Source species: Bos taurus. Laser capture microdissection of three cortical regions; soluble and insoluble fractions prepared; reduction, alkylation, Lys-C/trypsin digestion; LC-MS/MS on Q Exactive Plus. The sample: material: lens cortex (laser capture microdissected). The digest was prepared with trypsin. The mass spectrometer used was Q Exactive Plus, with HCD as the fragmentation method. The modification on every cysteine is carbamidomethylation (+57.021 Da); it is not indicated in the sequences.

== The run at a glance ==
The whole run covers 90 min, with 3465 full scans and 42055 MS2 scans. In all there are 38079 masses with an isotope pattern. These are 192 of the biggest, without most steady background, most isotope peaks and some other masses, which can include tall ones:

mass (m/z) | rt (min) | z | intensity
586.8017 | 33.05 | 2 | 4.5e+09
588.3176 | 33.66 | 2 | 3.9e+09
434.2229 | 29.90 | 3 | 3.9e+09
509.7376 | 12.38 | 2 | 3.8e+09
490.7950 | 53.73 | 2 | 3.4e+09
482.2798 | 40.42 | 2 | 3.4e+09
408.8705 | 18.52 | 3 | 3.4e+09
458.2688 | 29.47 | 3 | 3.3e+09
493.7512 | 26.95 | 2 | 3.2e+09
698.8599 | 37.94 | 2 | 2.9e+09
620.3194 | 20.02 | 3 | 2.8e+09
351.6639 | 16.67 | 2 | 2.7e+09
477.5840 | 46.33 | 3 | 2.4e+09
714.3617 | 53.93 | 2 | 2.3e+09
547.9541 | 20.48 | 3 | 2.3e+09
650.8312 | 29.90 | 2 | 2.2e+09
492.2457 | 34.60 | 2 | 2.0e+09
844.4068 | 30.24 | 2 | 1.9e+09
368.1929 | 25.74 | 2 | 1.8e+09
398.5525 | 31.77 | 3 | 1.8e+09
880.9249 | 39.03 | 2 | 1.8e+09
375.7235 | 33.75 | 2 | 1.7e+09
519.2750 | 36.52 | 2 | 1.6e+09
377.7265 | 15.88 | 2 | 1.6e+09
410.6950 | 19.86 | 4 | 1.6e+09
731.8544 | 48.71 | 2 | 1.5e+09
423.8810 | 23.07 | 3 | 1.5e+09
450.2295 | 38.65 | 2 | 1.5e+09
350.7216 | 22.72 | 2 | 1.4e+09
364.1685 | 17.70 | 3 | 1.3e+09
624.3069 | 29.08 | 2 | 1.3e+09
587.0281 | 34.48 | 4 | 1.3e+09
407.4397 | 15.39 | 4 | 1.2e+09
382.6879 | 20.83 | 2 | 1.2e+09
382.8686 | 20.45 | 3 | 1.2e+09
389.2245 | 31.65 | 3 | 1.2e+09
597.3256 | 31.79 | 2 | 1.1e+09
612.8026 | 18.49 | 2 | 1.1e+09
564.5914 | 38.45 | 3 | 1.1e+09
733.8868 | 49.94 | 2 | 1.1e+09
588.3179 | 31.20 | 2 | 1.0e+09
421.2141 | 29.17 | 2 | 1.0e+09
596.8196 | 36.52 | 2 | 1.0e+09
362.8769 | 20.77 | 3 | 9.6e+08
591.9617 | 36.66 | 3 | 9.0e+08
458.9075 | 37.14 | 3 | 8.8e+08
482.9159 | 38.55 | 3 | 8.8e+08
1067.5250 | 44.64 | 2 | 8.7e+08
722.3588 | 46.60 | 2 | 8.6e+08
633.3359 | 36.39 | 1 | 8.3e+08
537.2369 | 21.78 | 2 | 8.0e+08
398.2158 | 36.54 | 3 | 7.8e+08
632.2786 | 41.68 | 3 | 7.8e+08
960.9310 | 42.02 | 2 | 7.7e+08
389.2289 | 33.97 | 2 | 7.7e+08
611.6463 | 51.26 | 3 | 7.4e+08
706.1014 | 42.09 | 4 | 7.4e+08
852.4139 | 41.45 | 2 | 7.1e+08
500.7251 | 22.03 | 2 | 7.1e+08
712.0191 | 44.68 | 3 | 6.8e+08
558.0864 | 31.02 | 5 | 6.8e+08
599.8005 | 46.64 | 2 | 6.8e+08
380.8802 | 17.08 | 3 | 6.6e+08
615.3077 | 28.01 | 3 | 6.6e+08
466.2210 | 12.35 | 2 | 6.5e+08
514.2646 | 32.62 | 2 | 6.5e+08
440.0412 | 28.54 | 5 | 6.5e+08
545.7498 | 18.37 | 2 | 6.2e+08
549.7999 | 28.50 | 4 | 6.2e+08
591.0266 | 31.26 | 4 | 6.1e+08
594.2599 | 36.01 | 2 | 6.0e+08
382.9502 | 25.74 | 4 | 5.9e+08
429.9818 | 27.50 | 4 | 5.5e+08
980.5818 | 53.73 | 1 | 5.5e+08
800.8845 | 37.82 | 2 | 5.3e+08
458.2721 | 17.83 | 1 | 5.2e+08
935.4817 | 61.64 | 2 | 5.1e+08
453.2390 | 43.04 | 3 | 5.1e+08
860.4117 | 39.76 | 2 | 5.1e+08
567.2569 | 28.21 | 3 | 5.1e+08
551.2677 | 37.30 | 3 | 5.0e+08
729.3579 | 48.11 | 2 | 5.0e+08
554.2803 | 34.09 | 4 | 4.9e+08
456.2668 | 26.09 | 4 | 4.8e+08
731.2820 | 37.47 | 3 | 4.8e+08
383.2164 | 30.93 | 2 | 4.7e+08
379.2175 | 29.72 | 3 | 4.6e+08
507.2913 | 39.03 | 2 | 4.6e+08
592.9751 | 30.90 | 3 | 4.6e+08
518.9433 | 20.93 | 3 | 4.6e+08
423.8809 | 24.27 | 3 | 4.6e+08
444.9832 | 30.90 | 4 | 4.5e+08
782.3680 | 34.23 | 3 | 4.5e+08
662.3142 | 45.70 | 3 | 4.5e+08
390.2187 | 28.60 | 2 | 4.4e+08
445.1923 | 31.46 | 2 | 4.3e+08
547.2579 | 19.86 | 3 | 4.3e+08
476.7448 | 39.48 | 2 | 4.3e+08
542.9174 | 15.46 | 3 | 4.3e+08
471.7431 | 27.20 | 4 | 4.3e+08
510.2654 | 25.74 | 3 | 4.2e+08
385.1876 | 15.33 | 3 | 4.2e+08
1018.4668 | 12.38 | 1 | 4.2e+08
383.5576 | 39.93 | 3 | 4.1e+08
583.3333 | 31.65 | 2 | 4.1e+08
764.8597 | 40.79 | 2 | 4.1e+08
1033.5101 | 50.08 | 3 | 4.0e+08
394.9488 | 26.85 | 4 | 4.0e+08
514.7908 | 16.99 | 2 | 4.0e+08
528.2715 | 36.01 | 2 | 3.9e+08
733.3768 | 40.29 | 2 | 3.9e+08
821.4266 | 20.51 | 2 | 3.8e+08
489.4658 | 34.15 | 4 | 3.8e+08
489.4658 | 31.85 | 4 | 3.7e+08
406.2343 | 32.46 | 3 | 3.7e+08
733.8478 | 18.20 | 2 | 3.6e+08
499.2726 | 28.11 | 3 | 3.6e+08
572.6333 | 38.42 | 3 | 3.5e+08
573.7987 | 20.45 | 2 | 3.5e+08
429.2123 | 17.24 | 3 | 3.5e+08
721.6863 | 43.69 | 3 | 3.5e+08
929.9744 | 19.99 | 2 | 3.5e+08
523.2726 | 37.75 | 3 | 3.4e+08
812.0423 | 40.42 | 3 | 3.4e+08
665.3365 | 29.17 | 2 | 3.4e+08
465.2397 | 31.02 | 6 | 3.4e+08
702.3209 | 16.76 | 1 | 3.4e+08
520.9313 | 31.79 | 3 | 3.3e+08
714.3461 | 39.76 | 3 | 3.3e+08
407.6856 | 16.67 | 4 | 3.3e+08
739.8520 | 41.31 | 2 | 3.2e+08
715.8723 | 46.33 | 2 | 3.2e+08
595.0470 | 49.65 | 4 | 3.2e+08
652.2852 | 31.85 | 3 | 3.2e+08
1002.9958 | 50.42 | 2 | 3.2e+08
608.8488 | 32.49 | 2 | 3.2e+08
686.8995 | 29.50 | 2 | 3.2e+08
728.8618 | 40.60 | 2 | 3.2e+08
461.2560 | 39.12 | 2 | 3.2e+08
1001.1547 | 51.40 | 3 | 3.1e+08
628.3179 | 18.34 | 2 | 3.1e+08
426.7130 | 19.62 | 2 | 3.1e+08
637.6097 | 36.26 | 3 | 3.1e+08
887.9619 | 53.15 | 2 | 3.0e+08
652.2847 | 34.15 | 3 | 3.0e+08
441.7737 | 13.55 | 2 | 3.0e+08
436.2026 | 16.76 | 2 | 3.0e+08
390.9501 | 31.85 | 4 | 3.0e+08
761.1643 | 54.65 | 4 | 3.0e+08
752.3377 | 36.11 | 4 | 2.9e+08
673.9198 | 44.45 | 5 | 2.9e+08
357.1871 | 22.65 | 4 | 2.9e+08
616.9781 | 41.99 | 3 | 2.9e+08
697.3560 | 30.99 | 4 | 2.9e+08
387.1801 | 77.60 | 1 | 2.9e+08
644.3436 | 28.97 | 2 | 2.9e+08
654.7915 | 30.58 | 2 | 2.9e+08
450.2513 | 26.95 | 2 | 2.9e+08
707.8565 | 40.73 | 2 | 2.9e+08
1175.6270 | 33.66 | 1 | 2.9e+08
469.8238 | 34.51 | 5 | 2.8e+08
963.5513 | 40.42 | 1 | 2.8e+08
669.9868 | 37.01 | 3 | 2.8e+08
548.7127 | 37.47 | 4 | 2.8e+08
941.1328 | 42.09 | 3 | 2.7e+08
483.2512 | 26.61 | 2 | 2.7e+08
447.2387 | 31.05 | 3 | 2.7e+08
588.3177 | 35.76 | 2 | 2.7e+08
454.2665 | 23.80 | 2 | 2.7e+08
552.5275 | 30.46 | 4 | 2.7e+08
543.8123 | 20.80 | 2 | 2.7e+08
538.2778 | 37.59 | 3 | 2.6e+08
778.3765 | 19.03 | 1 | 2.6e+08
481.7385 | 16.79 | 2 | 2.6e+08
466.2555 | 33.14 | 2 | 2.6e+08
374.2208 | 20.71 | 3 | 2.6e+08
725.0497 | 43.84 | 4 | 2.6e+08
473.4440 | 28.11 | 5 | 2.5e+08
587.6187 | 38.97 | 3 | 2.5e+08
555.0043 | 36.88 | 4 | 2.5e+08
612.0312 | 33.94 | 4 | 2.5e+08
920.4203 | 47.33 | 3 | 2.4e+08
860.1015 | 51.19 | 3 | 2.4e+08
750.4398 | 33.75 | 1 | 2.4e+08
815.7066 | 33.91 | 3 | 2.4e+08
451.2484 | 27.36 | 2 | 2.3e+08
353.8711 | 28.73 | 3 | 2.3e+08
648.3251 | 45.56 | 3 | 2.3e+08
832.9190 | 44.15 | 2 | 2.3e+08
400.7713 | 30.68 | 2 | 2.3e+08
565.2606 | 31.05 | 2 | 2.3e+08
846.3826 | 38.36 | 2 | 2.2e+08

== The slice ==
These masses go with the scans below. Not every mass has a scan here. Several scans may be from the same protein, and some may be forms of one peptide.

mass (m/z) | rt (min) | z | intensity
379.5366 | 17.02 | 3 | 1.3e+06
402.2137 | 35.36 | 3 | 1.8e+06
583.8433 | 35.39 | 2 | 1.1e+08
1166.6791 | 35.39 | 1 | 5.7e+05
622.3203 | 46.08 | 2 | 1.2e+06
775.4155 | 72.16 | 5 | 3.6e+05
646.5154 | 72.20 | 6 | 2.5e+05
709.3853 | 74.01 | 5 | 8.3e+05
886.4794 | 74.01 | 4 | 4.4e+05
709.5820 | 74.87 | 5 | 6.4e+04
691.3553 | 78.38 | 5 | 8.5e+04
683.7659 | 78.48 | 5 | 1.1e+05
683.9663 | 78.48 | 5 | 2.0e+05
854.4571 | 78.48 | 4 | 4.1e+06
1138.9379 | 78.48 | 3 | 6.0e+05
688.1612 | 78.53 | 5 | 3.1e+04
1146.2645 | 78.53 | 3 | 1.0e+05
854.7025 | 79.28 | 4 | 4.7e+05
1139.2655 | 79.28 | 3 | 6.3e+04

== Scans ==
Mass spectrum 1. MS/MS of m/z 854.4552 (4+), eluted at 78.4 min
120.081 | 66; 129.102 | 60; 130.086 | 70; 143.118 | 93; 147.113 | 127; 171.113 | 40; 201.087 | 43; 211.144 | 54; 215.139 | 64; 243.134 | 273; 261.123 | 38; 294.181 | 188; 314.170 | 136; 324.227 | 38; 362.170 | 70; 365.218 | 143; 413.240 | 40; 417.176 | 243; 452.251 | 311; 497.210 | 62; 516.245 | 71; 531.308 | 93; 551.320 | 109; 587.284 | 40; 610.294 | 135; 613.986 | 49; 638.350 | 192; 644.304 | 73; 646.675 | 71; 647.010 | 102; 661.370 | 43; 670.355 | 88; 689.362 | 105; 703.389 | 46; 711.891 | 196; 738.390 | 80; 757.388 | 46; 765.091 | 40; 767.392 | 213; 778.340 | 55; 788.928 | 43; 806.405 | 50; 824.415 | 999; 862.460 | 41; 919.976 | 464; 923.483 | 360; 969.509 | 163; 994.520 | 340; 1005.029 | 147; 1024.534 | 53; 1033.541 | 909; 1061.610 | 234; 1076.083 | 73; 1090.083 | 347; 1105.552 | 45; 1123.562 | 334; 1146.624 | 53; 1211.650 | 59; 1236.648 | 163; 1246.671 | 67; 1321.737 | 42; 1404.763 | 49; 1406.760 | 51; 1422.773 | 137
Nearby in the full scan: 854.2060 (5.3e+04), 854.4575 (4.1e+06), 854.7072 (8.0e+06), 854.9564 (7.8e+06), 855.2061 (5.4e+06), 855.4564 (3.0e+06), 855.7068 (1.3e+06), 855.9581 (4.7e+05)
Best hit: SGTHNIKPLLPYTPGFDVAGIIEAVGESVSAFK (99%)
From: Zeta-crystallin (CRYZ, O97764)
Peak annotations: [(147.113, "y1"), (294.181, "y2"), (365.218, "y3"), (452.251, "y4"), (551.320, "y5"), (638.350, "y6"), (767.392, "y7"), (824.415, "y8"), (923.483, "y9"), (994.520, "y10"), (1123.562, "y11"), (1236.648, "y12"), (1406.760, "y14"), (497.210, "b5"), (610.294, "b6"), (738.390, "b7"), (1061.610, "b10"), (531.308, "b10^2"), (1321.737, "b12"), (661.370, "b12^2"), (1422.773, "b13"), (711.891, "b13^2"), (788.928, "b15^2"), (862.460, "b16^2"), (919.976, "b17^2"), (969.509, "b18^2"), (646.675, "b18^3"), (1005.029, "b19^2"), (670.355, "b19^3"), (1033.541, "b20^2"), (689.362, "b20^3"), (1090.083, "b21^2"), (1146.624, "b22^2"), (1246.671, "b24^2"), (129.102, "y1-H2O"), (130.086, "y1-NH3"), (806.405, "y8-H2O"), (1105.552, "y11-H2O"), (1404.763, "b13-H2O"), (1024.534, "b20-H2O^2"), (143.118, "int(VA-CO)"), (171.113, "int(VA)"), (201.087, "int(EA)"), (211.144, "int(PL)"), (215.139, "int(IE-CO)"), (243.134, "int(IE)"), (261.123, "int(PY)"), (314.170, "int(IEA)"), (324.227, "int(PLL)"), (362.170, "int(PYT)"), (413.240, "int(GIIE)"), (417.176, "int(PGFD)"), (516.245, "int(PYTPG)"), (587.284, "int(PGFDVA)"), (120.081, "immonium F"), (647.010, "b18^3 M+1")]

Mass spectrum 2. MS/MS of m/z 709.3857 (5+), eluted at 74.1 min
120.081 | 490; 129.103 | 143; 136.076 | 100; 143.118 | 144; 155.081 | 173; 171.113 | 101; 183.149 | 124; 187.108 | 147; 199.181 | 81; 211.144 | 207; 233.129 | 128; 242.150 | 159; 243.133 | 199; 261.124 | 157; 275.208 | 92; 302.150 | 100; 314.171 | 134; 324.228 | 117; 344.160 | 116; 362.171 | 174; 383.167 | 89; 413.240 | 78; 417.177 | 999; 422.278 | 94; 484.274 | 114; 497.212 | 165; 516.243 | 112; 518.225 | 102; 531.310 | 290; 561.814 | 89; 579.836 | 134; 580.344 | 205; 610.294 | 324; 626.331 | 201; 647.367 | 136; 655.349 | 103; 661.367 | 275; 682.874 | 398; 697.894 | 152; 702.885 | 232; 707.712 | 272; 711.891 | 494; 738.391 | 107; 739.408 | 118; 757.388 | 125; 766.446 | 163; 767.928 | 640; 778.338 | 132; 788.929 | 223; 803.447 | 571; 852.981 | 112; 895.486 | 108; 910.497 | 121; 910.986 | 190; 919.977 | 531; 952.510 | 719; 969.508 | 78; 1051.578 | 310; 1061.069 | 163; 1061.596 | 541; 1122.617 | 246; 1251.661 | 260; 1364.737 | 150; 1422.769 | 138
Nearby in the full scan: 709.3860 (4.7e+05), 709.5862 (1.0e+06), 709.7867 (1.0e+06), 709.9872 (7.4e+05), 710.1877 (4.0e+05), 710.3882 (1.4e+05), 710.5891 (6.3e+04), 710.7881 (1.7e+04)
Relative to scan 1, the neutral mass is about 128.10 Da heavier. The peaks in common include scan 1's b7, b10^2, b12^2, b13, b13^2, b15^2, b17^2 and b18^2. Shifted by that mass: that scan's y1 to 275.208 (y2 here), y2 to 422.278 (y3 here), y4 to 580.344 (y5 here), y6 to 766.446 (y7 here), y7 to 895.486 (y8 here).
Best hit: SGTHNIKPLLPYTPGFDVAGIIEAVGESVSAFKK (99%)
From: Zeta-crystallin (CRYZ, O97764)
Peak annotations: [(275.208, "y2"), (422.278, "y3"), (580.344, "y5"), (766.446, "y7"), (895.486, "y8"), (952.510, "y9"), (1051.578, "y10"), (1122.617, "y11"), (561.814, "y11^2"), (1251.661, "y12"), (626.331, "y12^2"), (1364.737, "y13"), (682.874, "y13^2"), (767.928, "y15^2"), (803.447, "y16^2"), (852.981, "y17^2"), (910.497, "y18^2"), (1061.069, "y21^2"), (707.712, "y21^3"), (383.167, "b4"), (497.212, "b5"), (610.294, "b6"), (738.391, "b7"), (531.310, "b10^2"), (579.836, "b11^2"), (661.367, "b12^2"), (1422.769, "b13"), (711.891, "b13^2"), (788.929, "b15^2"), (919.977, "b17^2"), (969.508, "b18^2"), (129.103, "y1-H2O"), (702.885, "b13-H2O^2"), (143.118, "int(VA-CO)"), (155.081, "int(PG)"), (171.113, "int(VA)"), (183.149, "int(PL-CO)"), (187.108, "int(SV)"), (211.144, "int(PL)"), (233.129, "int(PY-CO)"), (242.150, "int(AGI)"), (243.133, "int(IE)"), (261.124, "int(PY)"), (302.150, "int(PGF)"), (314.171, "int(IEA)"), (324.228, "int(PLL)"), (344.160, "int(PYT-H2O)"), (362.171, "int(PYT)"), (413.240, "int(GIIE)"), (417.177, "int(PGFD)"), (516.243, "int(PYTPG)"), (120.081, "immonium F"), (136.076, "immonium Y")]

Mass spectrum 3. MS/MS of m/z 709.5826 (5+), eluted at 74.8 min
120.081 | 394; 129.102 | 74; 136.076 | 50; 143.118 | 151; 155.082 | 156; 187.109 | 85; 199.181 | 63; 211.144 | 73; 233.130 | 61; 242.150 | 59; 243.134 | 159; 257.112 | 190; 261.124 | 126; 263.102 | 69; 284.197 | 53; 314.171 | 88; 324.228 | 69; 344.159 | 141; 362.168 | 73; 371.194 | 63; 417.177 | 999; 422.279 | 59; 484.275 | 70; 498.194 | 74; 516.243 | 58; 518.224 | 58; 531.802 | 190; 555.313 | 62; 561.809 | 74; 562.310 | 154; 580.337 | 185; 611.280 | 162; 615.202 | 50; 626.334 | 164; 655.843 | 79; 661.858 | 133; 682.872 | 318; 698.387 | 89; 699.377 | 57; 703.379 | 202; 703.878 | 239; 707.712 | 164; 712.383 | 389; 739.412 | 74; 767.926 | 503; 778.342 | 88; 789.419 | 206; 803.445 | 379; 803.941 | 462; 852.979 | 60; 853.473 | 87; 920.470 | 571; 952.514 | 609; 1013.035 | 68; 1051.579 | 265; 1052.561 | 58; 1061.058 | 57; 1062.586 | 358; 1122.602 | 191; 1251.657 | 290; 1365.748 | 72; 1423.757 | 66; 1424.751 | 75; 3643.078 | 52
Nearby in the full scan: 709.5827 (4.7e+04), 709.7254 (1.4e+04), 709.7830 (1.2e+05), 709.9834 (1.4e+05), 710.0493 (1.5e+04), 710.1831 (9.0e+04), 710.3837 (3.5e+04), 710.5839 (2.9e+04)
Relative to scan 2, this peptide measures about 0.98 Da heavier. Shared peaks include scan 2's y12, y12^2, y13^2, y15^2, y16^2, y17^2, y21^2 and y21^3. Moved by the same mass, divided by the ion's charge: that scan's b5 to 498.194, b6 to 611.280, b10^2 to 531.802, b12^2 to 661.858, b13 to 1423.757.
Best hit: SGTHN(+0.98)IKPLLPYTPGFDVAGIIEAVGESVSAFKK (90%)
From: Zeta-crystallin (CRYZ, O97764)
Peak annotations: [(422.279, "y3"), (580.337, "y5"), (952.514, "y9"), (1051.579, "y10"), (1122.602, "y11"), (561.809, "y11^2"), (1251.657, "y12"), (626.334, "y12^2"), (682.872, "y13^2"), (739.412, "y14^2"), (767.926, "y15^2"), (803.445, "y16^2"), (852.979, "y17^2"), (1061.058, "y21^2"), (707.712, "y21^3"), (498.194, "b5"), (611.280, "b6"), (1062.586, "b10"), (531.802, "b10^2"), (661.858, "b12^2"), (1423.757, "b13"), (712.383, "b13^2"), (789.419, "b15^2"), (920.470, "b17^2"), (129.102, "y1-H2O"), (1052.561, "y21-NH3^2"), (703.379, "b13-H2O^2"), (703.878, "b13-NH3^2"), (155.082, "int(PG)"), (187.109, "int(SV)"), (211.144, "int(PL)"), (233.130, "int(PY-CO)"), (242.150, "int(AGI)"), (243.134, "int(IE)"), (261.124, "int(PY)"), (263.102, "int(FD)"), (284.197, "int(GII)"), (314.171, "int(IEA)"), (324.228, "int(PLL)"), (344.159, "int(PYT-H2O)"), (362.168, "int(PYT)"), (417.177, "int(PGFD)"), (516.243, "int(PYTPG)"), (120.081, "immonium F"), (136.076, "immonium Y"), (803.941, "y16^2 M+1"), (853.473, "y17^2 M+1"), (1424.751, "b13 M+1")]

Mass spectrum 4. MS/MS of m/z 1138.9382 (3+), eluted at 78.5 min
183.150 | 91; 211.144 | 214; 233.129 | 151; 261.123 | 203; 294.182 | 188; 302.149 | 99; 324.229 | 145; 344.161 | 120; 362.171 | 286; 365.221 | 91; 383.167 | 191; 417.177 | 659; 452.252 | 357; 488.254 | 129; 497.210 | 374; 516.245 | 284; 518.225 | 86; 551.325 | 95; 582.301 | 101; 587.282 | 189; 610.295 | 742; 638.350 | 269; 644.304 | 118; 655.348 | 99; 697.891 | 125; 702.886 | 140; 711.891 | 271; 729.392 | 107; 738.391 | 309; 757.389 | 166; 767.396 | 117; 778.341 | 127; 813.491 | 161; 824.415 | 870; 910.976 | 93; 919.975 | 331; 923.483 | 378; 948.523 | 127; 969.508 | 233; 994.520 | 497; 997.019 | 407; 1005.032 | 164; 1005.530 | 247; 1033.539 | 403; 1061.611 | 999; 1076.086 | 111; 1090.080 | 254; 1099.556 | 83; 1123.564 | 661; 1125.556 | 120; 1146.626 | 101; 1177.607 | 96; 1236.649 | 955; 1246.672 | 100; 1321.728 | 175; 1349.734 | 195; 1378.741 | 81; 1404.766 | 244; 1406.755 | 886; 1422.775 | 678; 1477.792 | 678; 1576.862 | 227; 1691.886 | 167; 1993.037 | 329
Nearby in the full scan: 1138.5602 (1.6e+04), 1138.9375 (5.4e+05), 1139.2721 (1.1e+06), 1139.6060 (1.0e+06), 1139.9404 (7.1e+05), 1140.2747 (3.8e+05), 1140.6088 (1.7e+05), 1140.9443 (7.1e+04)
The same neutral mass as scan 1, at another charge and at about the same time. The peaks in common include scan 1's y6, y7, y8, y9, y10, y11, y12 and y14.
Best hit: SGTHNIKPLLPYTPGFDVAGIIEAVGESVSAFK (99%)
From: Zeta-crystallin (CRYZ, O97764)
Peak annotations: [(294.182, "y2"), (365.221, "y3"), (452.252, "y4"), (551.325, "y5"), (638.350, "y6"), (767.396, "y7"), (824.415, "y8"), (923.483, "y9"), (994.520, "y10"), (1123.564, "y11"), (1236.649, "y12"), (1349.734, "y13"), (1406.755, "y14"), (1477.792, "y15"), (1691.886, "y17"), (1993.037, "y20"), (997.019, "y20^2"), (1177.607, "y23^2"), (383.167, "b4"), (497.210, "b5"), (610.295, "b6"), (738.391, "b7"), (948.523, "b9"), (1061.611, "b10"), (1321.728, "b12"), (1422.775, "b13"), (711.891, "b13^2"), (1576.862, "b15"), (919.975, "b17^2"), (969.508, "b18^2"), (1005.032, "b19^2"), (1033.539, "b20^2"), (1090.080, "b21^2"), (1146.626, "b22^2"), (1246.672, "b24^2"), (1404.766, "b13-H2O"), (702.886, "b13-H2O^2"), (910.976, "b17-H2O^2"), (582.301, "a6"), (183.150, "int(PL-CO)"), (211.144, "int(PL)"), (233.129, "int(PY-CO)"), (261.123, "int(PY)"), (302.149, "int(PGF)"), (324.229, "int(PLL)"), (344.161, "int(PYT-H2O)"), (362.171, "int(PYT)"), (417.177, "int(PGFD)"), (516.245, "int(PYTPG)"), (587.282, "int(PGFDVA)"), (1005.530, "b19^2 M+1")]

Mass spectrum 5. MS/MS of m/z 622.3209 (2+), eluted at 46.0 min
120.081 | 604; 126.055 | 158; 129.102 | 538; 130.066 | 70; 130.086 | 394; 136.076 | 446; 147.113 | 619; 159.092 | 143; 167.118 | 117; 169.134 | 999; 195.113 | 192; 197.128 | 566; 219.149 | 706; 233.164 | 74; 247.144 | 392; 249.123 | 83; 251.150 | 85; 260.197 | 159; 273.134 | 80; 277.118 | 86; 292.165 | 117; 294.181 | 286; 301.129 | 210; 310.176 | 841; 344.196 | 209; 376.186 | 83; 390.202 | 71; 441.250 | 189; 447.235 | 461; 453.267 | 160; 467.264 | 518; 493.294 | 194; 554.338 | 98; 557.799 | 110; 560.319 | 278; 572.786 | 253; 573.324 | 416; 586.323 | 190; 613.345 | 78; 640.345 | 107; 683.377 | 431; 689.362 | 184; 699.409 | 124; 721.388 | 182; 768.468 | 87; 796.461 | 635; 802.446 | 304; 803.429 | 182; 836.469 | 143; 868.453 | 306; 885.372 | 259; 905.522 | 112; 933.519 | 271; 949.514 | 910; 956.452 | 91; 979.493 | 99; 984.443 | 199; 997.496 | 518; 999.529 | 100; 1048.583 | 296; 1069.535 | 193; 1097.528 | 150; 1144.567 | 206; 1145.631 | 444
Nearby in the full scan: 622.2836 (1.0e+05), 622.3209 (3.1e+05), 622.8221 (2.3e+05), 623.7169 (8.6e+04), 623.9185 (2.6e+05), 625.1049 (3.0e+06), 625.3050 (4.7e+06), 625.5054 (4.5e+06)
Best hit: VFEFGGPEVLK, carrying a sodium ion in place of a proton (+21.982 Da) at an undetermined site (90%)
From: Zeta-crystallin (CRYZ, O97764)
Peak annotations: [(147.113, "y1"), (260.197, "y2"), (721.388, "y7"), (868.453, "y8"), (997.496, "y9"), (1144.567, "y10"), (572.786, "y10^2"), (247.144, "b2"), (376.186, "b3"), (885.372, "b8"), (984.443, "b9"), (1097.528, "b10"), (129.102, "y1-H2O"), (130.086, "y1-NH3"), (979.493, "y9-H2O"), (219.149, "a2"), (956.452, "a9"), (1069.535, "a10"), (120.081, "immonium F")]

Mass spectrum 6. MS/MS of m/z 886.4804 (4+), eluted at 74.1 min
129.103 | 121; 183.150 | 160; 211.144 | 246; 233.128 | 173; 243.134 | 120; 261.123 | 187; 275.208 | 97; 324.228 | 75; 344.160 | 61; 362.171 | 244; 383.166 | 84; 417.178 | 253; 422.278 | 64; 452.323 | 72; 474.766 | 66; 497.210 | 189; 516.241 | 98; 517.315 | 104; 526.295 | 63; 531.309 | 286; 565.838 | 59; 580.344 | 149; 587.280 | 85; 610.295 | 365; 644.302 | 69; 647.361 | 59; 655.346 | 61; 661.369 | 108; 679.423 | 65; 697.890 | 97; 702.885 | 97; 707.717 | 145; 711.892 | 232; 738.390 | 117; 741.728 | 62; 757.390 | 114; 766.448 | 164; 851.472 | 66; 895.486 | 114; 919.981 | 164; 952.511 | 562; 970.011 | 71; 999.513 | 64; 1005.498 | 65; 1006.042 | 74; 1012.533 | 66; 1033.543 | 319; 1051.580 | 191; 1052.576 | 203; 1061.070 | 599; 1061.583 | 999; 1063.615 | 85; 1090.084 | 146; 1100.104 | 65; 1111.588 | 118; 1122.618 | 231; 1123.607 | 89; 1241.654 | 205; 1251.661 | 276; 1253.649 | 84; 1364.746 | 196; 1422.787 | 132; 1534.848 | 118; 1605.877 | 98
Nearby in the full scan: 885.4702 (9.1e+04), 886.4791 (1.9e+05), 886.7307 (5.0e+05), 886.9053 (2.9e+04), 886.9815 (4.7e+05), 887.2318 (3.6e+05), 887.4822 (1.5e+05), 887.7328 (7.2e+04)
The same neutral mass as scan 2, in a different charge state and at about the same time. Shared peaks include that scan's y8, y9, y10, y11, y12, y13, y21^2 and y21^3.
Best hit: SGTHNIKPLLPYTPGFDVAGIIEAVGESVSAFKK (99%)
From: Zeta-crystallin (CRYZ, O97764)
Peak annotations: [(275.208, "y2"), (422.278, "y3"), (580.344, "y5"), (679.423, "y6"), (766.448, "y7"), (895.486, "y8"), (952.511, "y9"), (1051.580, "y10"), (526.295, "y10^2"), (1122.618, "y11"), (1251.661, "y12"), (1364.746, "y13"), (1534.848, "y15"), (1605.877, "y16"), (1012.533, "y20^2"), (1061.070, "y21^2"), (707.717, "y21^3"), (1111.588, "y22^2"), (1241.654, "y24^2"), (383.166, "b4"), (497.210, "b5"), (610.295, "b6"), (738.390, "b7"), (474.766, "b9^2"), (531.309, "b10^2"), (661.369, "b12^2"), (1422.787, "b13"), (711.892, "b13^2"), (919.981, "b17^2"), (1033.543, "b20^2"), (1090.084, "b21^2"), (129.103, "y1-H2O"), (702.885, "b13-H2O^2"), (183.150, "int(PL-CO)"), (211.144, "int(PL)"), (233.128, "int(PY-CO)"), (243.134, "int(IE)"), (261.123, "int(PY)"), (324.228, "int(PLL)"), (344.160, "int(PYT-H2O)"), (362.171, "int(PYT)"), (417.178, "int(PGFD)"), (452.323, "int(IKPL)"), (587.280, "int(PGFDVA)"), (1052.576, "y10 M+1")]

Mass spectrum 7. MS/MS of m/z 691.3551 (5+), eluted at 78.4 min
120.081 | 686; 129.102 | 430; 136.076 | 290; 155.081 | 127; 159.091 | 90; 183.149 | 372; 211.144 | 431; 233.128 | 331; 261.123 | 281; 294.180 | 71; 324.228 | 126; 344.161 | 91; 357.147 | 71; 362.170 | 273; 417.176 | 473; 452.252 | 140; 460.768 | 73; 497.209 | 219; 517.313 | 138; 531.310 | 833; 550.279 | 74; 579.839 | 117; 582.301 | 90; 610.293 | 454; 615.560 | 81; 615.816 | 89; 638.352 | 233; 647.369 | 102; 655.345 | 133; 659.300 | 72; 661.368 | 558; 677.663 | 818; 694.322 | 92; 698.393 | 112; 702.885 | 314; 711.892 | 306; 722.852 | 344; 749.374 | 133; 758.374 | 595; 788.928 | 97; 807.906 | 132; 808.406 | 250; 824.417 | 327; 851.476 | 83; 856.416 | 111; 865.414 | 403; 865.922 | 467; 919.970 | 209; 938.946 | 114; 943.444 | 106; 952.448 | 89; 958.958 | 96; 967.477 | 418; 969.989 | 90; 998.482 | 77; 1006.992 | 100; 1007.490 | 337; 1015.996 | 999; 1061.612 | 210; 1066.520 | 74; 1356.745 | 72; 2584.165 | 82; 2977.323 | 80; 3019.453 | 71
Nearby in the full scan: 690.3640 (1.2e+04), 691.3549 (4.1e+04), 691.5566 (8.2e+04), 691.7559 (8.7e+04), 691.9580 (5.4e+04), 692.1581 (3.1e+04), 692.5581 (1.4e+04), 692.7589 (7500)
Compared with scan 4, the neutral mass is about 37.95 Da heavier. Shared peaks include scan 4's b6, b10, b13^2, b17^2, y2, y4, y6 and y8. Shifted by that mass, divided by the ion's charge: scan 4's y20^2 to 1015.996.
Best hit: SGTHNIKPLLPYTPGFDVAGIIEAVGESVSAFK plus a calcium ion in place of two protons (+37.947 Da), site not determined (90%)
From: Zeta-crystallin (CRYZ, O97764)
Peak annotations: [(294.180, "y2"), (452.252, "y4"), (638.352, "y6"), (824.417, "y8"), (722.852, "y14^2"), (758.374, "y15^2"), (807.906, "y16^2"), (865.414, "y17^2"), (938.946, "y18^2"), (967.477, "y19^2"), (1015.996, "y20^2"), (1066.520, "y21^2"), (497.209, "b5"), (610.293, "b6"), (1061.612, "b10"), (531.310, "b10^2"), (579.839, "b11^2"), (661.368, "b12^2"), (711.892, "b13^2"), (788.928, "b15^2"), (919.970, "b17^2"), (129.102, "y1-H2O"), (749.374, "y7-H2O"), (856.416, "y17-H2O^2"), (958.958, "y19-NH3^2"), (1006.992, "y20-H2O^2"), (1007.490, "y20-NH3^2"), (702.885, "b13-H2O^2"), (582.301, "a6"), (155.081, "int(PG)"), (183.149, "int(PL-CO)"), (211.144, "int(PL)"), (233.128, "int(PY-CO)"), (261.123, "int(PY)"), (324.228, "int(PLL)"), (344.161, "int(PYT-H2O)"), (362.170, "int(PYT)"), (417.176, "int(PGFD)"), (120.081, "immonium F"), (136.076, "immonium Y"), (808.406, "y16^2 M+1"), (865.922, "y17^2 M+1")]

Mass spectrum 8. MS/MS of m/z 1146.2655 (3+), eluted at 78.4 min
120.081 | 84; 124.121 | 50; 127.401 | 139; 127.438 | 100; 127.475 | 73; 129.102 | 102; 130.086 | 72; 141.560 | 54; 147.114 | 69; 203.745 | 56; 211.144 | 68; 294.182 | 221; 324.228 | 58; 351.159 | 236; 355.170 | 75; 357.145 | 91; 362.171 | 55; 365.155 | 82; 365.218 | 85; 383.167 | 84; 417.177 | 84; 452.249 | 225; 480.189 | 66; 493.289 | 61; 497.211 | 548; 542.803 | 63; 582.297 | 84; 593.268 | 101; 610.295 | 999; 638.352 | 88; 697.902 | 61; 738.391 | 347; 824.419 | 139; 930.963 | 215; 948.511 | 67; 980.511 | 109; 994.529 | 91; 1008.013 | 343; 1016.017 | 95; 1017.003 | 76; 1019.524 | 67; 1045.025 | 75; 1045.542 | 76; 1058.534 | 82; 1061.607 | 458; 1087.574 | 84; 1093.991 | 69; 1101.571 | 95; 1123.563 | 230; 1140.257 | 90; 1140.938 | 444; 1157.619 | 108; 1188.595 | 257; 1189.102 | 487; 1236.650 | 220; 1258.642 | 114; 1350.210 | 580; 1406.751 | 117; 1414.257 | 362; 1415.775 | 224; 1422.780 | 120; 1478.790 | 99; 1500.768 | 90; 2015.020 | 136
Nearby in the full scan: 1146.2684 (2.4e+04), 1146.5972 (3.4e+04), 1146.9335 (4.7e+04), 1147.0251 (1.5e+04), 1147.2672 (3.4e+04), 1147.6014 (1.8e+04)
Relative to scan 4, this peptide measures about 21.98 Da heavier. Shared peaks include that scan's y3, y4, y6, y8, y10, y11, y12 and y14. Moved by the same mass, divided by the ion's charge: scan 4's b17^2 to 930.963, b18^2 to 980.511, b19^2 to 1016.017, b22^2 to 1157.619, y20 to 2015.020.
Best hit: SGTHNIKPLLPYTPGFDVAGIIEAVGESVSAFK, carrying a sodium ion in place of a proton (+21.982 Da) at an undetermined site (90%)
From: Zeta-crystallin (CRYZ, O97764)
Peak annotations: [(147.114, "y1"), (294.182, "y2"), (365.218, "y3"), (452.249, "y4"), (638.352, "y6"), (824.419, "y8"), (994.529, "y10"), (1123.563, "y11"), (1236.650, "y12"), (1406.751, "y14"), (2015.020, "y20"), (1008.013, "y20^2"), (1058.534, "y21^2"), (1188.595, "y23^2"), (1350.210, "y26^2"), (1414.257, "y27^2"), (383.167, "b4"), (497.211, "b5"), (610.295, "b6"), (738.391, "b7"), (1061.607, "b10"), (1422.780, "b13"), (930.963, "b17^2"), (980.511, "b18^2"), (1016.017, "b19^2"), (1157.619, "b22^2"), (129.102, "y1-H2O"), (130.086, "y1-NH3"), (365.155, "b4-H2O"), (480.189, "b5-NH3"), (593.268, "b6-NH3"), (355.170, "a4"), (582.297, "a6"), (1140.257, "precursor-H2O^3"), (211.144, "int(PL)"), (324.228, "int(PLL)"), (362.171, "int(PYT)"), (493.289, "int(HNIK)"), (120.081, "immonium F"), (1189.102, "y23^2 M+1")]

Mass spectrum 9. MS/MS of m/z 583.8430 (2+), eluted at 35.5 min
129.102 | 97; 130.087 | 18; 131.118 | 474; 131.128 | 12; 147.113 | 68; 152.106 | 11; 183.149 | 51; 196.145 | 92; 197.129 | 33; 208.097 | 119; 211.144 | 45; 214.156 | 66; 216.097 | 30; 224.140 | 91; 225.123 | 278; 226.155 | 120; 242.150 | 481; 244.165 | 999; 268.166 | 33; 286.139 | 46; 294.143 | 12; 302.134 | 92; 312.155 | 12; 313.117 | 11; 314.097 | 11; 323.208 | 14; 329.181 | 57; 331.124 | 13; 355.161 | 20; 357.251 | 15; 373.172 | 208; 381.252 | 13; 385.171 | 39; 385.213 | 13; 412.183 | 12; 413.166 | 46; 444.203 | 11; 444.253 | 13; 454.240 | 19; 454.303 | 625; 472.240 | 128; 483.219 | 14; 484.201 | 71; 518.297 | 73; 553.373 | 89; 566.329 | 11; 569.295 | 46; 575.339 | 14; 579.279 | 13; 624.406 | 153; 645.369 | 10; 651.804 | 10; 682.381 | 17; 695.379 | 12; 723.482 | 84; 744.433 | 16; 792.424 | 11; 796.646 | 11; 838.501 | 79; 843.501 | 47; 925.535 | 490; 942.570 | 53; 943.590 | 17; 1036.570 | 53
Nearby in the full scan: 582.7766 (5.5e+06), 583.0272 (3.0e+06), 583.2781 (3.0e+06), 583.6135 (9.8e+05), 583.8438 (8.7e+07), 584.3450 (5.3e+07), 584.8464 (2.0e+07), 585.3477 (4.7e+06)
Best hit: LQSDVAVPIPK (99%)
From: Zeta-crystallin (CRYZ, O97764)
Peak annotations: [(147.113, "y1"), (244.165, "y2"), (357.251, "y3"), (454.303, "y4"), (553.373, "y5"), (624.406, "y6"), (723.482, "y7"), (838.501, "y8"), (925.535, "y9"), (242.150, "b2"), (329.181, "b3"), (444.203, "b4"), (129.102, "y1-H2O"), (130.087, "y1-NH3"), (226.155, "y2-H2O"), (1036.570, "y10-NH3"), (518.297, "y10-H2O^2"), (224.140, "b2-H2O"), (225.123, "b2-NH3"), (312.155, "b3-NH3"), (695.379, "b7-H2O"), (792.424, "b8-H2O"), (214.156, "a2"), (183.149, "int(PI-CO)"), (197.129, "int(VP)"), (211.144, "int(PI)"), (216.097, "int(QS)"), (268.166, "int(AVP)"), (286.139, "int(DVA)"), (302.134, "int(SDV)"), (313.117, "int(QSD-H2O)"), (331.124, "int(QSD)"), (373.172, "int(SDVA)"), (381.252, "int(AVPI)")]

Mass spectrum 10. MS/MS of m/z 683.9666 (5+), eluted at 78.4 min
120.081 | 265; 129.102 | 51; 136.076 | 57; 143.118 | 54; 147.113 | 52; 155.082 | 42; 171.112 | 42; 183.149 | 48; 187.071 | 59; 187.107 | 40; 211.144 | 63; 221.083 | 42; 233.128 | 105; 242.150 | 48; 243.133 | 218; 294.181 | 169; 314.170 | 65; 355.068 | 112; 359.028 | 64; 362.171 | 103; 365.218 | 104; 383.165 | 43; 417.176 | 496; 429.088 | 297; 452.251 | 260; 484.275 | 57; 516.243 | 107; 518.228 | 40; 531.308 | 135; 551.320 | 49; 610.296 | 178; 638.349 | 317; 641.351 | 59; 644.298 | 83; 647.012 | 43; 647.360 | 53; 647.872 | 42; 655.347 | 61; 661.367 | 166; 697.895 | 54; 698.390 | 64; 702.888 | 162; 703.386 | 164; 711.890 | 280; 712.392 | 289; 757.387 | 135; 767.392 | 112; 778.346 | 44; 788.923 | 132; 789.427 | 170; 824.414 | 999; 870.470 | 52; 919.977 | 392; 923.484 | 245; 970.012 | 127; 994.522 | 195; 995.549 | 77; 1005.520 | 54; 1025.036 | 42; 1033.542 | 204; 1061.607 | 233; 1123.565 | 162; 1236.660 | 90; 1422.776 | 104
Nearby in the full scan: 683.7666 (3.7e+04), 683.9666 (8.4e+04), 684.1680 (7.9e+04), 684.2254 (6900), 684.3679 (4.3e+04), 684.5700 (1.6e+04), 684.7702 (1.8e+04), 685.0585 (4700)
Best hit: SGTHNIKPLLPYTPGFDVAGIIEAVGESVSAFK at M+1 (99%)
From: Zeta-crystallin (CRYZ, O97764)
Peak annotations: [(147.113, "y1"), (294.181, "y2"), (365.218, "y3"), (452.251, "y4"), (551.320, "y5"), (638.349, "y6"), (767.392, "y7"), (824.414, "y8"), (923.484, "y9"), (994.522, "y10"), (1123.565, "y11"), (383.165, "b4"), (610.296, "b6"), (1061.607, "b10"), (531.308, "b10^2"), (661.367, "b12^2"), (1422.776, "b13"), (711.890, "b13^2"), (788.923, "b15^2"), (919.977, "b17^2"), (1033.542, "b20^2"), (129.102, "y1-H2O"), (702.888, "b13-H2O^2"), (1025.036, "b20-NH3^2"), (143.118, "int(VA-CO)"), (155.082, "int(PG)"), (171.112, "int(VA)"), (183.149, "int(PL-CO)"), (187.071, "int(GE)"), (187.107, "int(SV)"), (211.144, "int(PL)"), (242.150, "int(AGI)"), (243.133, "int(IE)"), (314.170, "int(IEA)"), (362.171, "int(PYT)"), (417.176, "int(PGFD)"), (516.243, "int(PYTPG)"), (120.081, "immonium F"), (136.076, "immonium Y"), (703.386, "b13-H2O^2 M+1"), (712.392, "b13^2 M+1"), (789.427, "b15^2 M+1")]

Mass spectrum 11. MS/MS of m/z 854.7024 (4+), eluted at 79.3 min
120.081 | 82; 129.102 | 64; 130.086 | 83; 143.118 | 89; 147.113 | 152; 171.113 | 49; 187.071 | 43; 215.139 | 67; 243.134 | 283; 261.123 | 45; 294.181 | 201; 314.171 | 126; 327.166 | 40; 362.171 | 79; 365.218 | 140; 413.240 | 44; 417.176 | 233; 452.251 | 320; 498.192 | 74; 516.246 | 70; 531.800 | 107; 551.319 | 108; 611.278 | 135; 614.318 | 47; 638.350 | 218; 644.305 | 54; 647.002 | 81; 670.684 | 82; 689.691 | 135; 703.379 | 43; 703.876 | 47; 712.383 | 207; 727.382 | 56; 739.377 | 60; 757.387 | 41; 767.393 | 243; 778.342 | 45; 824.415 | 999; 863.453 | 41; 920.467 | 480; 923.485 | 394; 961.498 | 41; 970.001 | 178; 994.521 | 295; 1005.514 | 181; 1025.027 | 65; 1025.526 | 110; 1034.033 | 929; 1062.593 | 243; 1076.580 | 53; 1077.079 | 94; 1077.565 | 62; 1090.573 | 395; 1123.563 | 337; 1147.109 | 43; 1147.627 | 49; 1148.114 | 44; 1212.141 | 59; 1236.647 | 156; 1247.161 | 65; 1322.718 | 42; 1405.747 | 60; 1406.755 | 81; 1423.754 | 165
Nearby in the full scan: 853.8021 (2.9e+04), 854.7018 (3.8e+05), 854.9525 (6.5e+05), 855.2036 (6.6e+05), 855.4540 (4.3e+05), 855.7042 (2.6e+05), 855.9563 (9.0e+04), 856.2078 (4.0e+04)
Relative to scan 4, the neutral mass is about 0.99 Da heavier. The peaks in common include that scan's y6, y7, y8, y9, y10, y11, y12 and y14. Moved by the same mass: scan 4's b5 to 498.192, b6 to 611.278, b7 to 739.377, b10 to 1062.593, b12 to 1322.718.
Best hit: SGTHN(+0.98)IKPLLPYTPGFDVAGIIEAVGESVSAFK (90%)
From: Zeta-crystallin (CRYZ, O97764)
Peak annotations: [(147.113, "y1"), (294.181, "y2"), (365.218, "y3"), (452.251, "y4"), (551.319, "y5"), (638.350, "y6"), (767.393, "y7"), (824.415, "y8"), (923.485, "y9"), (994.521, "y10"), (1123.563, "y11"), (1236.647, "y12"), (1406.755, "y14"), (703.876, "y14^2"), (498.192, "b5"), (611.278, "b6"), (739.377, "b7"), (1062.593, "b10"), (531.800, "b10^2"), (1322.718, "b12"), (1423.754, "b13"), (712.383, "b13^2"), (920.467, "b17^2"), (970.001, "b18^2"), (647.002, "b18^3"), (1005.514, "b19^2"), (670.684, "b19^3"), (1034.033, "b20^2"), (689.691, "b20^3"), (1090.573, "b21^2"), (727.382, "b21^3"), (1147.109, "b22^2"), (1247.161, "b24^2"), (129.102, "y1-H2O"), (130.086, "y1-NH3"), (1405.747, "b13-H2O"), (703.379, "b13-H2O^2"), (1025.027, "b20-H2O^2"), (1025.526, "b20-NH3^2"), (143.118, "int(VA-CO)"), (171.113, "int(VA)"), (187.071, "int(GE)"), (215.139, "int(IE-CO)"), (243.134, "int(IE)"), (261.123, "int(PY)"), (314.171, "int(IEA)"), (362.171, "int(PYT)"), (413.240, "int(GIIE)"), (417.176, "int(PGFD)"), (516.246, "int(PYTPG)"), (120.081, "immonium F")]

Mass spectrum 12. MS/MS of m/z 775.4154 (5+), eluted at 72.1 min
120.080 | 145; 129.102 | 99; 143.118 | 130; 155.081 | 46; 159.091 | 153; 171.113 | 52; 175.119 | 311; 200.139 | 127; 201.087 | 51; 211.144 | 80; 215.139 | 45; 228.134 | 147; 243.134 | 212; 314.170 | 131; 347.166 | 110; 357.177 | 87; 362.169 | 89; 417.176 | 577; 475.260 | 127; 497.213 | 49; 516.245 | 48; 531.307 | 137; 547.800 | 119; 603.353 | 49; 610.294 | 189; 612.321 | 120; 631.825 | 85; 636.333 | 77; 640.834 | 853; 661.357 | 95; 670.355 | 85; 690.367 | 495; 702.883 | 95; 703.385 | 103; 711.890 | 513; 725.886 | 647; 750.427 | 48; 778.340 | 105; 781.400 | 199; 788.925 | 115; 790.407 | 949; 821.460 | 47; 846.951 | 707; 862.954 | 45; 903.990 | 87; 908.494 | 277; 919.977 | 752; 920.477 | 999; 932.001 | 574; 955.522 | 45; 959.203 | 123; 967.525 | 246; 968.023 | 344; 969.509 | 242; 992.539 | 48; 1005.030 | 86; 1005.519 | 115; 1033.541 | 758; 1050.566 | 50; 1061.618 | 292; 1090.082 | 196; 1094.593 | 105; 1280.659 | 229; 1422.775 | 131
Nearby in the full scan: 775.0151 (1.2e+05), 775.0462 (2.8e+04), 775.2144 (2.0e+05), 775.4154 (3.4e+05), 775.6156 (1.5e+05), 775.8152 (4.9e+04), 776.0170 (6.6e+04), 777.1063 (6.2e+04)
Best hit: SGTHNIKPLLPYTPGFDVAGIIEAVGESVSAFKKGDR at M+2 (99%)
From: Zeta-crystallin (CRYZ, O97764)
Peak annotations: [(175.119, "y1"), (347.166, "y3"), (475.260, "y4"), (159.091, "y4^3"), (603.353, "y5"), (750.427, "y6"), (821.460, "y7"), (908.494, "y8"), (1094.593, "y10"), (547.800, "y10^2"), (612.321, "y11^2"), (1280.659, "y12"), (640.834, "y12^2"), (690.367, "y13^2"), (725.886, "y14^2"), (790.407, "y15^2"), (846.951, "y16^2"), (932.001, "y18^2"), (967.525, "y19^2"), (497.213, "b5"), (610.294, "b6"), (1061.618, "b10"), (531.307, "b10^2"), (1422.775, "b13"), (711.890, "b13^2"), (788.925, "b15^2"), (919.977, "b17^2"), (969.509, "b18^2"), (1005.030, "b19^2"), (670.355, "b19^3"), (1033.541, "b20^2"), (1090.082, "b21^2"), (631.825, "y12-H2O^2"), (781.400, "y15-H2O^2"), (702.883, "b13-H2O^2"), (703.385, "b13-NH3^2"), (143.118, "int(VA-CO)"), (155.081, "int(PG)"), (171.113, "int(VA)"), (200.139, "int(NI-CO)"), (201.087, "int(EA)"), (211.144, "int(PL)"), (215.139, "int(IE-CO)"), (228.134, "int(NI)"), (243.134, "int(IE)"), (314.170, "int(IEA)"), (357.177, "int(EAVG)"), (362.169, "int(PYT)"), (417.176, "int(PGFD)"), (516.245, "int(PYTPG)"), (120.080, "immonium F"), (920.477, "b17^2 M+1"), (968.023, "y19^2 M+1")]

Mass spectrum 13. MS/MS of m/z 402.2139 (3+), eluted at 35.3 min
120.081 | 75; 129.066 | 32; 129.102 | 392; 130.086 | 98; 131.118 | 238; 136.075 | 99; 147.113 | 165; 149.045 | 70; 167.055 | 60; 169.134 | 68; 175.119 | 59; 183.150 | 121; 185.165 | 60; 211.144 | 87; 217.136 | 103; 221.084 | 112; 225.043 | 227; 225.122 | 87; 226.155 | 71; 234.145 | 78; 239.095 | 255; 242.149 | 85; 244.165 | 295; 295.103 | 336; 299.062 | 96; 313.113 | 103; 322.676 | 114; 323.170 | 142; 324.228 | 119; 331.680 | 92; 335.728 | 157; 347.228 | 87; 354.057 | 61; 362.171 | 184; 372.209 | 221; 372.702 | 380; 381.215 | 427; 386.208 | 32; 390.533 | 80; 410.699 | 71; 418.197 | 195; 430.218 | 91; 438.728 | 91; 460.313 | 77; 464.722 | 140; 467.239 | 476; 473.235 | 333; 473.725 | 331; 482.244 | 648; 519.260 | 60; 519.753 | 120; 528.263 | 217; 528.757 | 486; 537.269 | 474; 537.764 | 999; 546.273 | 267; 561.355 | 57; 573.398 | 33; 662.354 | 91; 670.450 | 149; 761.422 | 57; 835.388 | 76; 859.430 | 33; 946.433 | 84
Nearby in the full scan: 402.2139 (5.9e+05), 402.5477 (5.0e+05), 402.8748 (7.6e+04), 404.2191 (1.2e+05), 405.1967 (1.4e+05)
Best hit: unknown

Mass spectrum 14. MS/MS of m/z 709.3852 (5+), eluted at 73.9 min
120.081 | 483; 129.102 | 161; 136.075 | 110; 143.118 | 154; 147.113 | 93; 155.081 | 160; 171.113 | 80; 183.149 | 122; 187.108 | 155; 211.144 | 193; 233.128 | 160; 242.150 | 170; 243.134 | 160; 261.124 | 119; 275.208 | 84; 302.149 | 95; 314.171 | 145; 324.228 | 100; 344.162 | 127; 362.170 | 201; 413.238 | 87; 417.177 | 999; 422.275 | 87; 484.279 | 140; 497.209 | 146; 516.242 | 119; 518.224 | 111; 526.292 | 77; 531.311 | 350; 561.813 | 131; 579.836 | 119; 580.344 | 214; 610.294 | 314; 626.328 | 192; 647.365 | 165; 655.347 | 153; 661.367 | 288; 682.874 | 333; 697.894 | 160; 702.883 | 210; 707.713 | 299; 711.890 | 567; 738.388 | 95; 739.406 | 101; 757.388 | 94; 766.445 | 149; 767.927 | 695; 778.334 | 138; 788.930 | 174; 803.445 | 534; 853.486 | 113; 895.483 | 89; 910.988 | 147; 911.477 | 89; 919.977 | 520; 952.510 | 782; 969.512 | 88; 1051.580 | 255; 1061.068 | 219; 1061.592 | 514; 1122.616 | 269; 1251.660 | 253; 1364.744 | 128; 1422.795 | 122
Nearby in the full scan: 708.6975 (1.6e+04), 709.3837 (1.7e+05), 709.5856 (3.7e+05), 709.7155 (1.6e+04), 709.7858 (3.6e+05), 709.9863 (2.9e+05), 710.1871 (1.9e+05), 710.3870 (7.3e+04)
The same precursor as scan 2 and at about the same time. Shared peaks include scan 2's y12, y12^2, y13, y13^2, y15^2, y16^2, y21^2 and y21^3.
Best hit: SGTHNIKPLLPYTPGFDVAGIIEAVGESVSAFKK (99%)
From: Zeta-crystallin (CRYZ, O97764)
Peak annotations: [(147.113, "y1"), (275.208, "y2"), (422.275, "y3"), (580.344, "y5"), (766.445, "y7"), (895.483, "y8"), (952.510, "y9"), (1051.580, "y10"), (526.292, "y10^2"), (1122.616, "y11"), (561.813, "y11^2"), (1251.660, "y12"), (626.328, "y12^2"), (1364.744, "y13"), (682.874, "y13^2"), (767.927, "y15^2"), (803.445, "y16^2"), (1061.068, "y21^2"), (707.713, "y21^3"), (497.209, "b5"), (610.294, "b6"), (738.388, "b7"), (531.311, "b10^2"), (579.836, "b11^2"), (661.367, "b12^2"), (711.890, "b13^2"), (788.930, "b15^2"), (919.977, "b17^2"), (969.512, "b18^2"), (129.102, "y1-H2O"), (702.883, "b13-H2O^2"), (143.118, "int(VA-CO)"), (155.081, "int(PG)"), (171.113, "int(VA)"), (183.149, "int(PL-CO)"), (187.108, "int(SV)"), (211.144, "int(PL)"), (233.128, "int(PY-CO)"), (242.150, "int(AGI)"), (243.134, "int(IE)"), (261.124, "int(PY)"), (302.149, "int(PGF)"), (314.171, "int(IEA)"), (324.228, "int(PLL)"), (344.162, "int(PYT-H2O)"), (362.170, "int(PYT)"), (413.238, "int(GIIE)"), (417.177, "int(PGFD)"), (516.242, "int(PYTPG)"), (120.081, "immonium F"), (136.075, "immonium Y")]

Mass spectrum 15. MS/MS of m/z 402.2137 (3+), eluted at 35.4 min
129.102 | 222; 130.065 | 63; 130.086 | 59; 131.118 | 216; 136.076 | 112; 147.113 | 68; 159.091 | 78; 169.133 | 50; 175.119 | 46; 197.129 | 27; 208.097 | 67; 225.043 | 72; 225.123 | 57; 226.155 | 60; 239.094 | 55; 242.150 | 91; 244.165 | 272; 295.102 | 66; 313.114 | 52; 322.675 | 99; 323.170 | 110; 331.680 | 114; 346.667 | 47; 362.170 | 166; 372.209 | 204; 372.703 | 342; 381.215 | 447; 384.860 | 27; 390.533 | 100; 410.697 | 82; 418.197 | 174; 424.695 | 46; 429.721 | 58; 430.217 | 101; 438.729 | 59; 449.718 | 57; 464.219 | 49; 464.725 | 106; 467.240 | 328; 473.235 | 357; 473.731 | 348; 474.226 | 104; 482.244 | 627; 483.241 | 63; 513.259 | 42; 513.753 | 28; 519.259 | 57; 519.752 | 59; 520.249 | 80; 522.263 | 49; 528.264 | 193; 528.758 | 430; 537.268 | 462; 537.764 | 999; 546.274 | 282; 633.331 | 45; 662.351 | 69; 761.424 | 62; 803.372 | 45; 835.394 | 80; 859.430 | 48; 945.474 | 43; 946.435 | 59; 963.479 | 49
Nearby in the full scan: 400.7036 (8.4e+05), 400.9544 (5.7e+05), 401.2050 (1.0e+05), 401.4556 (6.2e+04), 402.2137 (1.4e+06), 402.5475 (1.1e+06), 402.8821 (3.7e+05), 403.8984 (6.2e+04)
Best hit: none found

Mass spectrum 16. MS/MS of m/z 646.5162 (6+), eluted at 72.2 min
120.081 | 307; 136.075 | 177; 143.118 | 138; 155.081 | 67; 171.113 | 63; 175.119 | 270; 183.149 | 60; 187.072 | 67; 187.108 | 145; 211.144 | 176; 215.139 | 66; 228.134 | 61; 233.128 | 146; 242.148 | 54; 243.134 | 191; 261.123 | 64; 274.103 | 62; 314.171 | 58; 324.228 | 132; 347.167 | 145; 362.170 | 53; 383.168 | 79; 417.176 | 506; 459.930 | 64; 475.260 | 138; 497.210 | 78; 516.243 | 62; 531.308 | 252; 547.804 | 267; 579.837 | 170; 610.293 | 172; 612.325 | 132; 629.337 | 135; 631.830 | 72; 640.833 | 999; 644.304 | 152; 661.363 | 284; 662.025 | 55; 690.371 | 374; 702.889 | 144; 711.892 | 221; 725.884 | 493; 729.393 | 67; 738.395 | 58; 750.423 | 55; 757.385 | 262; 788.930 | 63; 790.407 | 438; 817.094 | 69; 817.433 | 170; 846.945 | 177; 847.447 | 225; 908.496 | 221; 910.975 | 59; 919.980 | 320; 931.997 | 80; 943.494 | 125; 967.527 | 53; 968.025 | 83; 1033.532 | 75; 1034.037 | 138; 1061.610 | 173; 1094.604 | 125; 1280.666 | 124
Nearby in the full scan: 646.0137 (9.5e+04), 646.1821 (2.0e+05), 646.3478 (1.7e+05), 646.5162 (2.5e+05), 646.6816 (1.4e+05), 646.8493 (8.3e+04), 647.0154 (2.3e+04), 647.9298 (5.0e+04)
Best hit: SGTHNIKPLLPYTPGFDVAGIIEAVGESVSAFKKGDR at M+3 (99%)
From: Zeta-crystallin (CRYZ, O97764)
Peak annotations: [(175.119, "y1"), (347.167, "y3"), (475.260, "y4"), (750.423, "y6"), (908.496, "y8"), (1094.604, "y10"), (547.804, "y10^2"), (612.325, "y11^2"), (1280.666, "y12"), (640.833, "y12^2"), (690.371, "y13^2"), (725.884, "y14^2"), (790.407, "y15^2"), (846.945, "y16^2"), (931.997, "y18^2"), (967.527, "y19^2"), (817.094, "y24^3"), (383.168, "b4"), (497.210, "b5"), (610.293, "b6"), (738.395, "b7"), (1061.610, "b10"), (531.308, "b10^2"), (579.837, "b11^2"), (661.363, "b12^2"), (711.892, "b13^2"), (788.930, "b15^2"), (919.980, "b17^2"), (1033.532, "b20^2"), (631.830, "y12-H2O^2"), (817.433, "b8-H2O"), (702.889, "b13-H2O^2"), (910.975, "b17-H2O^2"), (143.118, "int(VA-CO)"), (155.081, "int(PG)"), (171.113, "int(VA)"), (183.149, "int(PL-CO)"), (187.072, "int(GE)"), (187.108, "int(SV)"), (211.144, "int(PL)"), (215.139, "int(IE-CO)"), (228.134, "int(NI)"), (233.128, "int(PY-CO)"), (242.148, "int(AGI)"), (243.134, "int(IE)"), (261.123, "int(PY)"), (274.103, "int(GES)"), (314.171, "int(IEA)"), (324.228, "int(PLL)"), (362.170, "int(PYT)"), (417.176, "int(PGFD)"), (516.243, "int(PYTPG)"), (120.081, "immonium F"), (136.075, "immonium Y"), (847.447, "y16^2 M+1"), (968.025, "y19^2 M+1"), (1034.037, "b20^2 M+1")]

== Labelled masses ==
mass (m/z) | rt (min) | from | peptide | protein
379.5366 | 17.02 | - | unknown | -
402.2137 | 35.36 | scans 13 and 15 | unknown | -
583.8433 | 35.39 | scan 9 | LQSDVAVPIPK | CRYZ
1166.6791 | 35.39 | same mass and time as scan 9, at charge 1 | LQSDVAVPIPK | CRYZ
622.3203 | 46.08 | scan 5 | VFEFGGPEVLK plus a sodium ion in place of a proton (+21.982 Da), site not determined | CRYZ
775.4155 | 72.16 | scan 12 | SGTHNIKPLLPYTPGFDVAGIIEAVGESVSAFKKGDR at M+2 | CRYZ
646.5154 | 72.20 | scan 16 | SGTHNIKPLLPYTPGFDVAGIIEAVGESVSAFKKGDR at M+3 | CRYZ
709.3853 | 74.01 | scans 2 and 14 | SGTHNIKPLLPYTPGFDVAGIIEAVGESVSAFKK | CRYZ
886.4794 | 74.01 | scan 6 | SGTHNIKPLLPYTPGFDVAGIIEAVGESVSAFKK | CRYZ
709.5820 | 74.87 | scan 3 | SGTHN(+0.98)IKPLLPYTPGFDVAGIIEAVGESVSAFKK | CRYZ
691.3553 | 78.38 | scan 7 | SGTHNIKPLLPYTPGFDVAGIIEAVGESVSAFK and a calcium ion in place of two protons (+37.947 Da), position not fixed by the fragments | CRYZ
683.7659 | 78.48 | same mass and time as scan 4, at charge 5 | SGTHNIKPLLPYTPGFDVAGIIEAVGESVSAFK | CRYZ
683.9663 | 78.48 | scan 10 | SGTHNIKPLLPYTPGFDVAGIIEAVGESVSAFK at M+1 | CRYZ
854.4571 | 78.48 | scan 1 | SGTHNIKPLLPYTPGFDVAGIIEAVGESVSAFK | CRYZ
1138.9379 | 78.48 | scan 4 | SGTHNIKPLLPYTPGFDVAGIIEAVGESVSAFK | CRYZ
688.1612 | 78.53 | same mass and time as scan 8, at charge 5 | SGTHNIKPLLPYTPGFDVAGIIEAVGESVSAFK with a sodium ion in place of a proton (+21.982 Da) (unlocalised) | CRYZ
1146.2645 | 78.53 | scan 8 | SGTHNIKPLLPYTPGFDVAGIIEAVGESVSAFK plus a sodium ion in place of a proton (+21.982 Da), site not determined | CRYZ
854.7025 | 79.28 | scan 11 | SGTHN(+0.98)IKPLLPYTPGFDVAGIIEAVGESVSAFK | CRYZ
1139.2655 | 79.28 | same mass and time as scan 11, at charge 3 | SGTHN(+0.98)IKPLLPYTPGFDVAGIIEAVGESVSAFK | CRYZ

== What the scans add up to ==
- Scans 1, 2, 3, 4, 5, 6, 7, 8, 9, 10, 11, 12, 14 and 16: 5 peptides of Zeta-crystallin (CRYZ, O97764). These scans cover residues 13-34 and 56-92 of its 330 residues.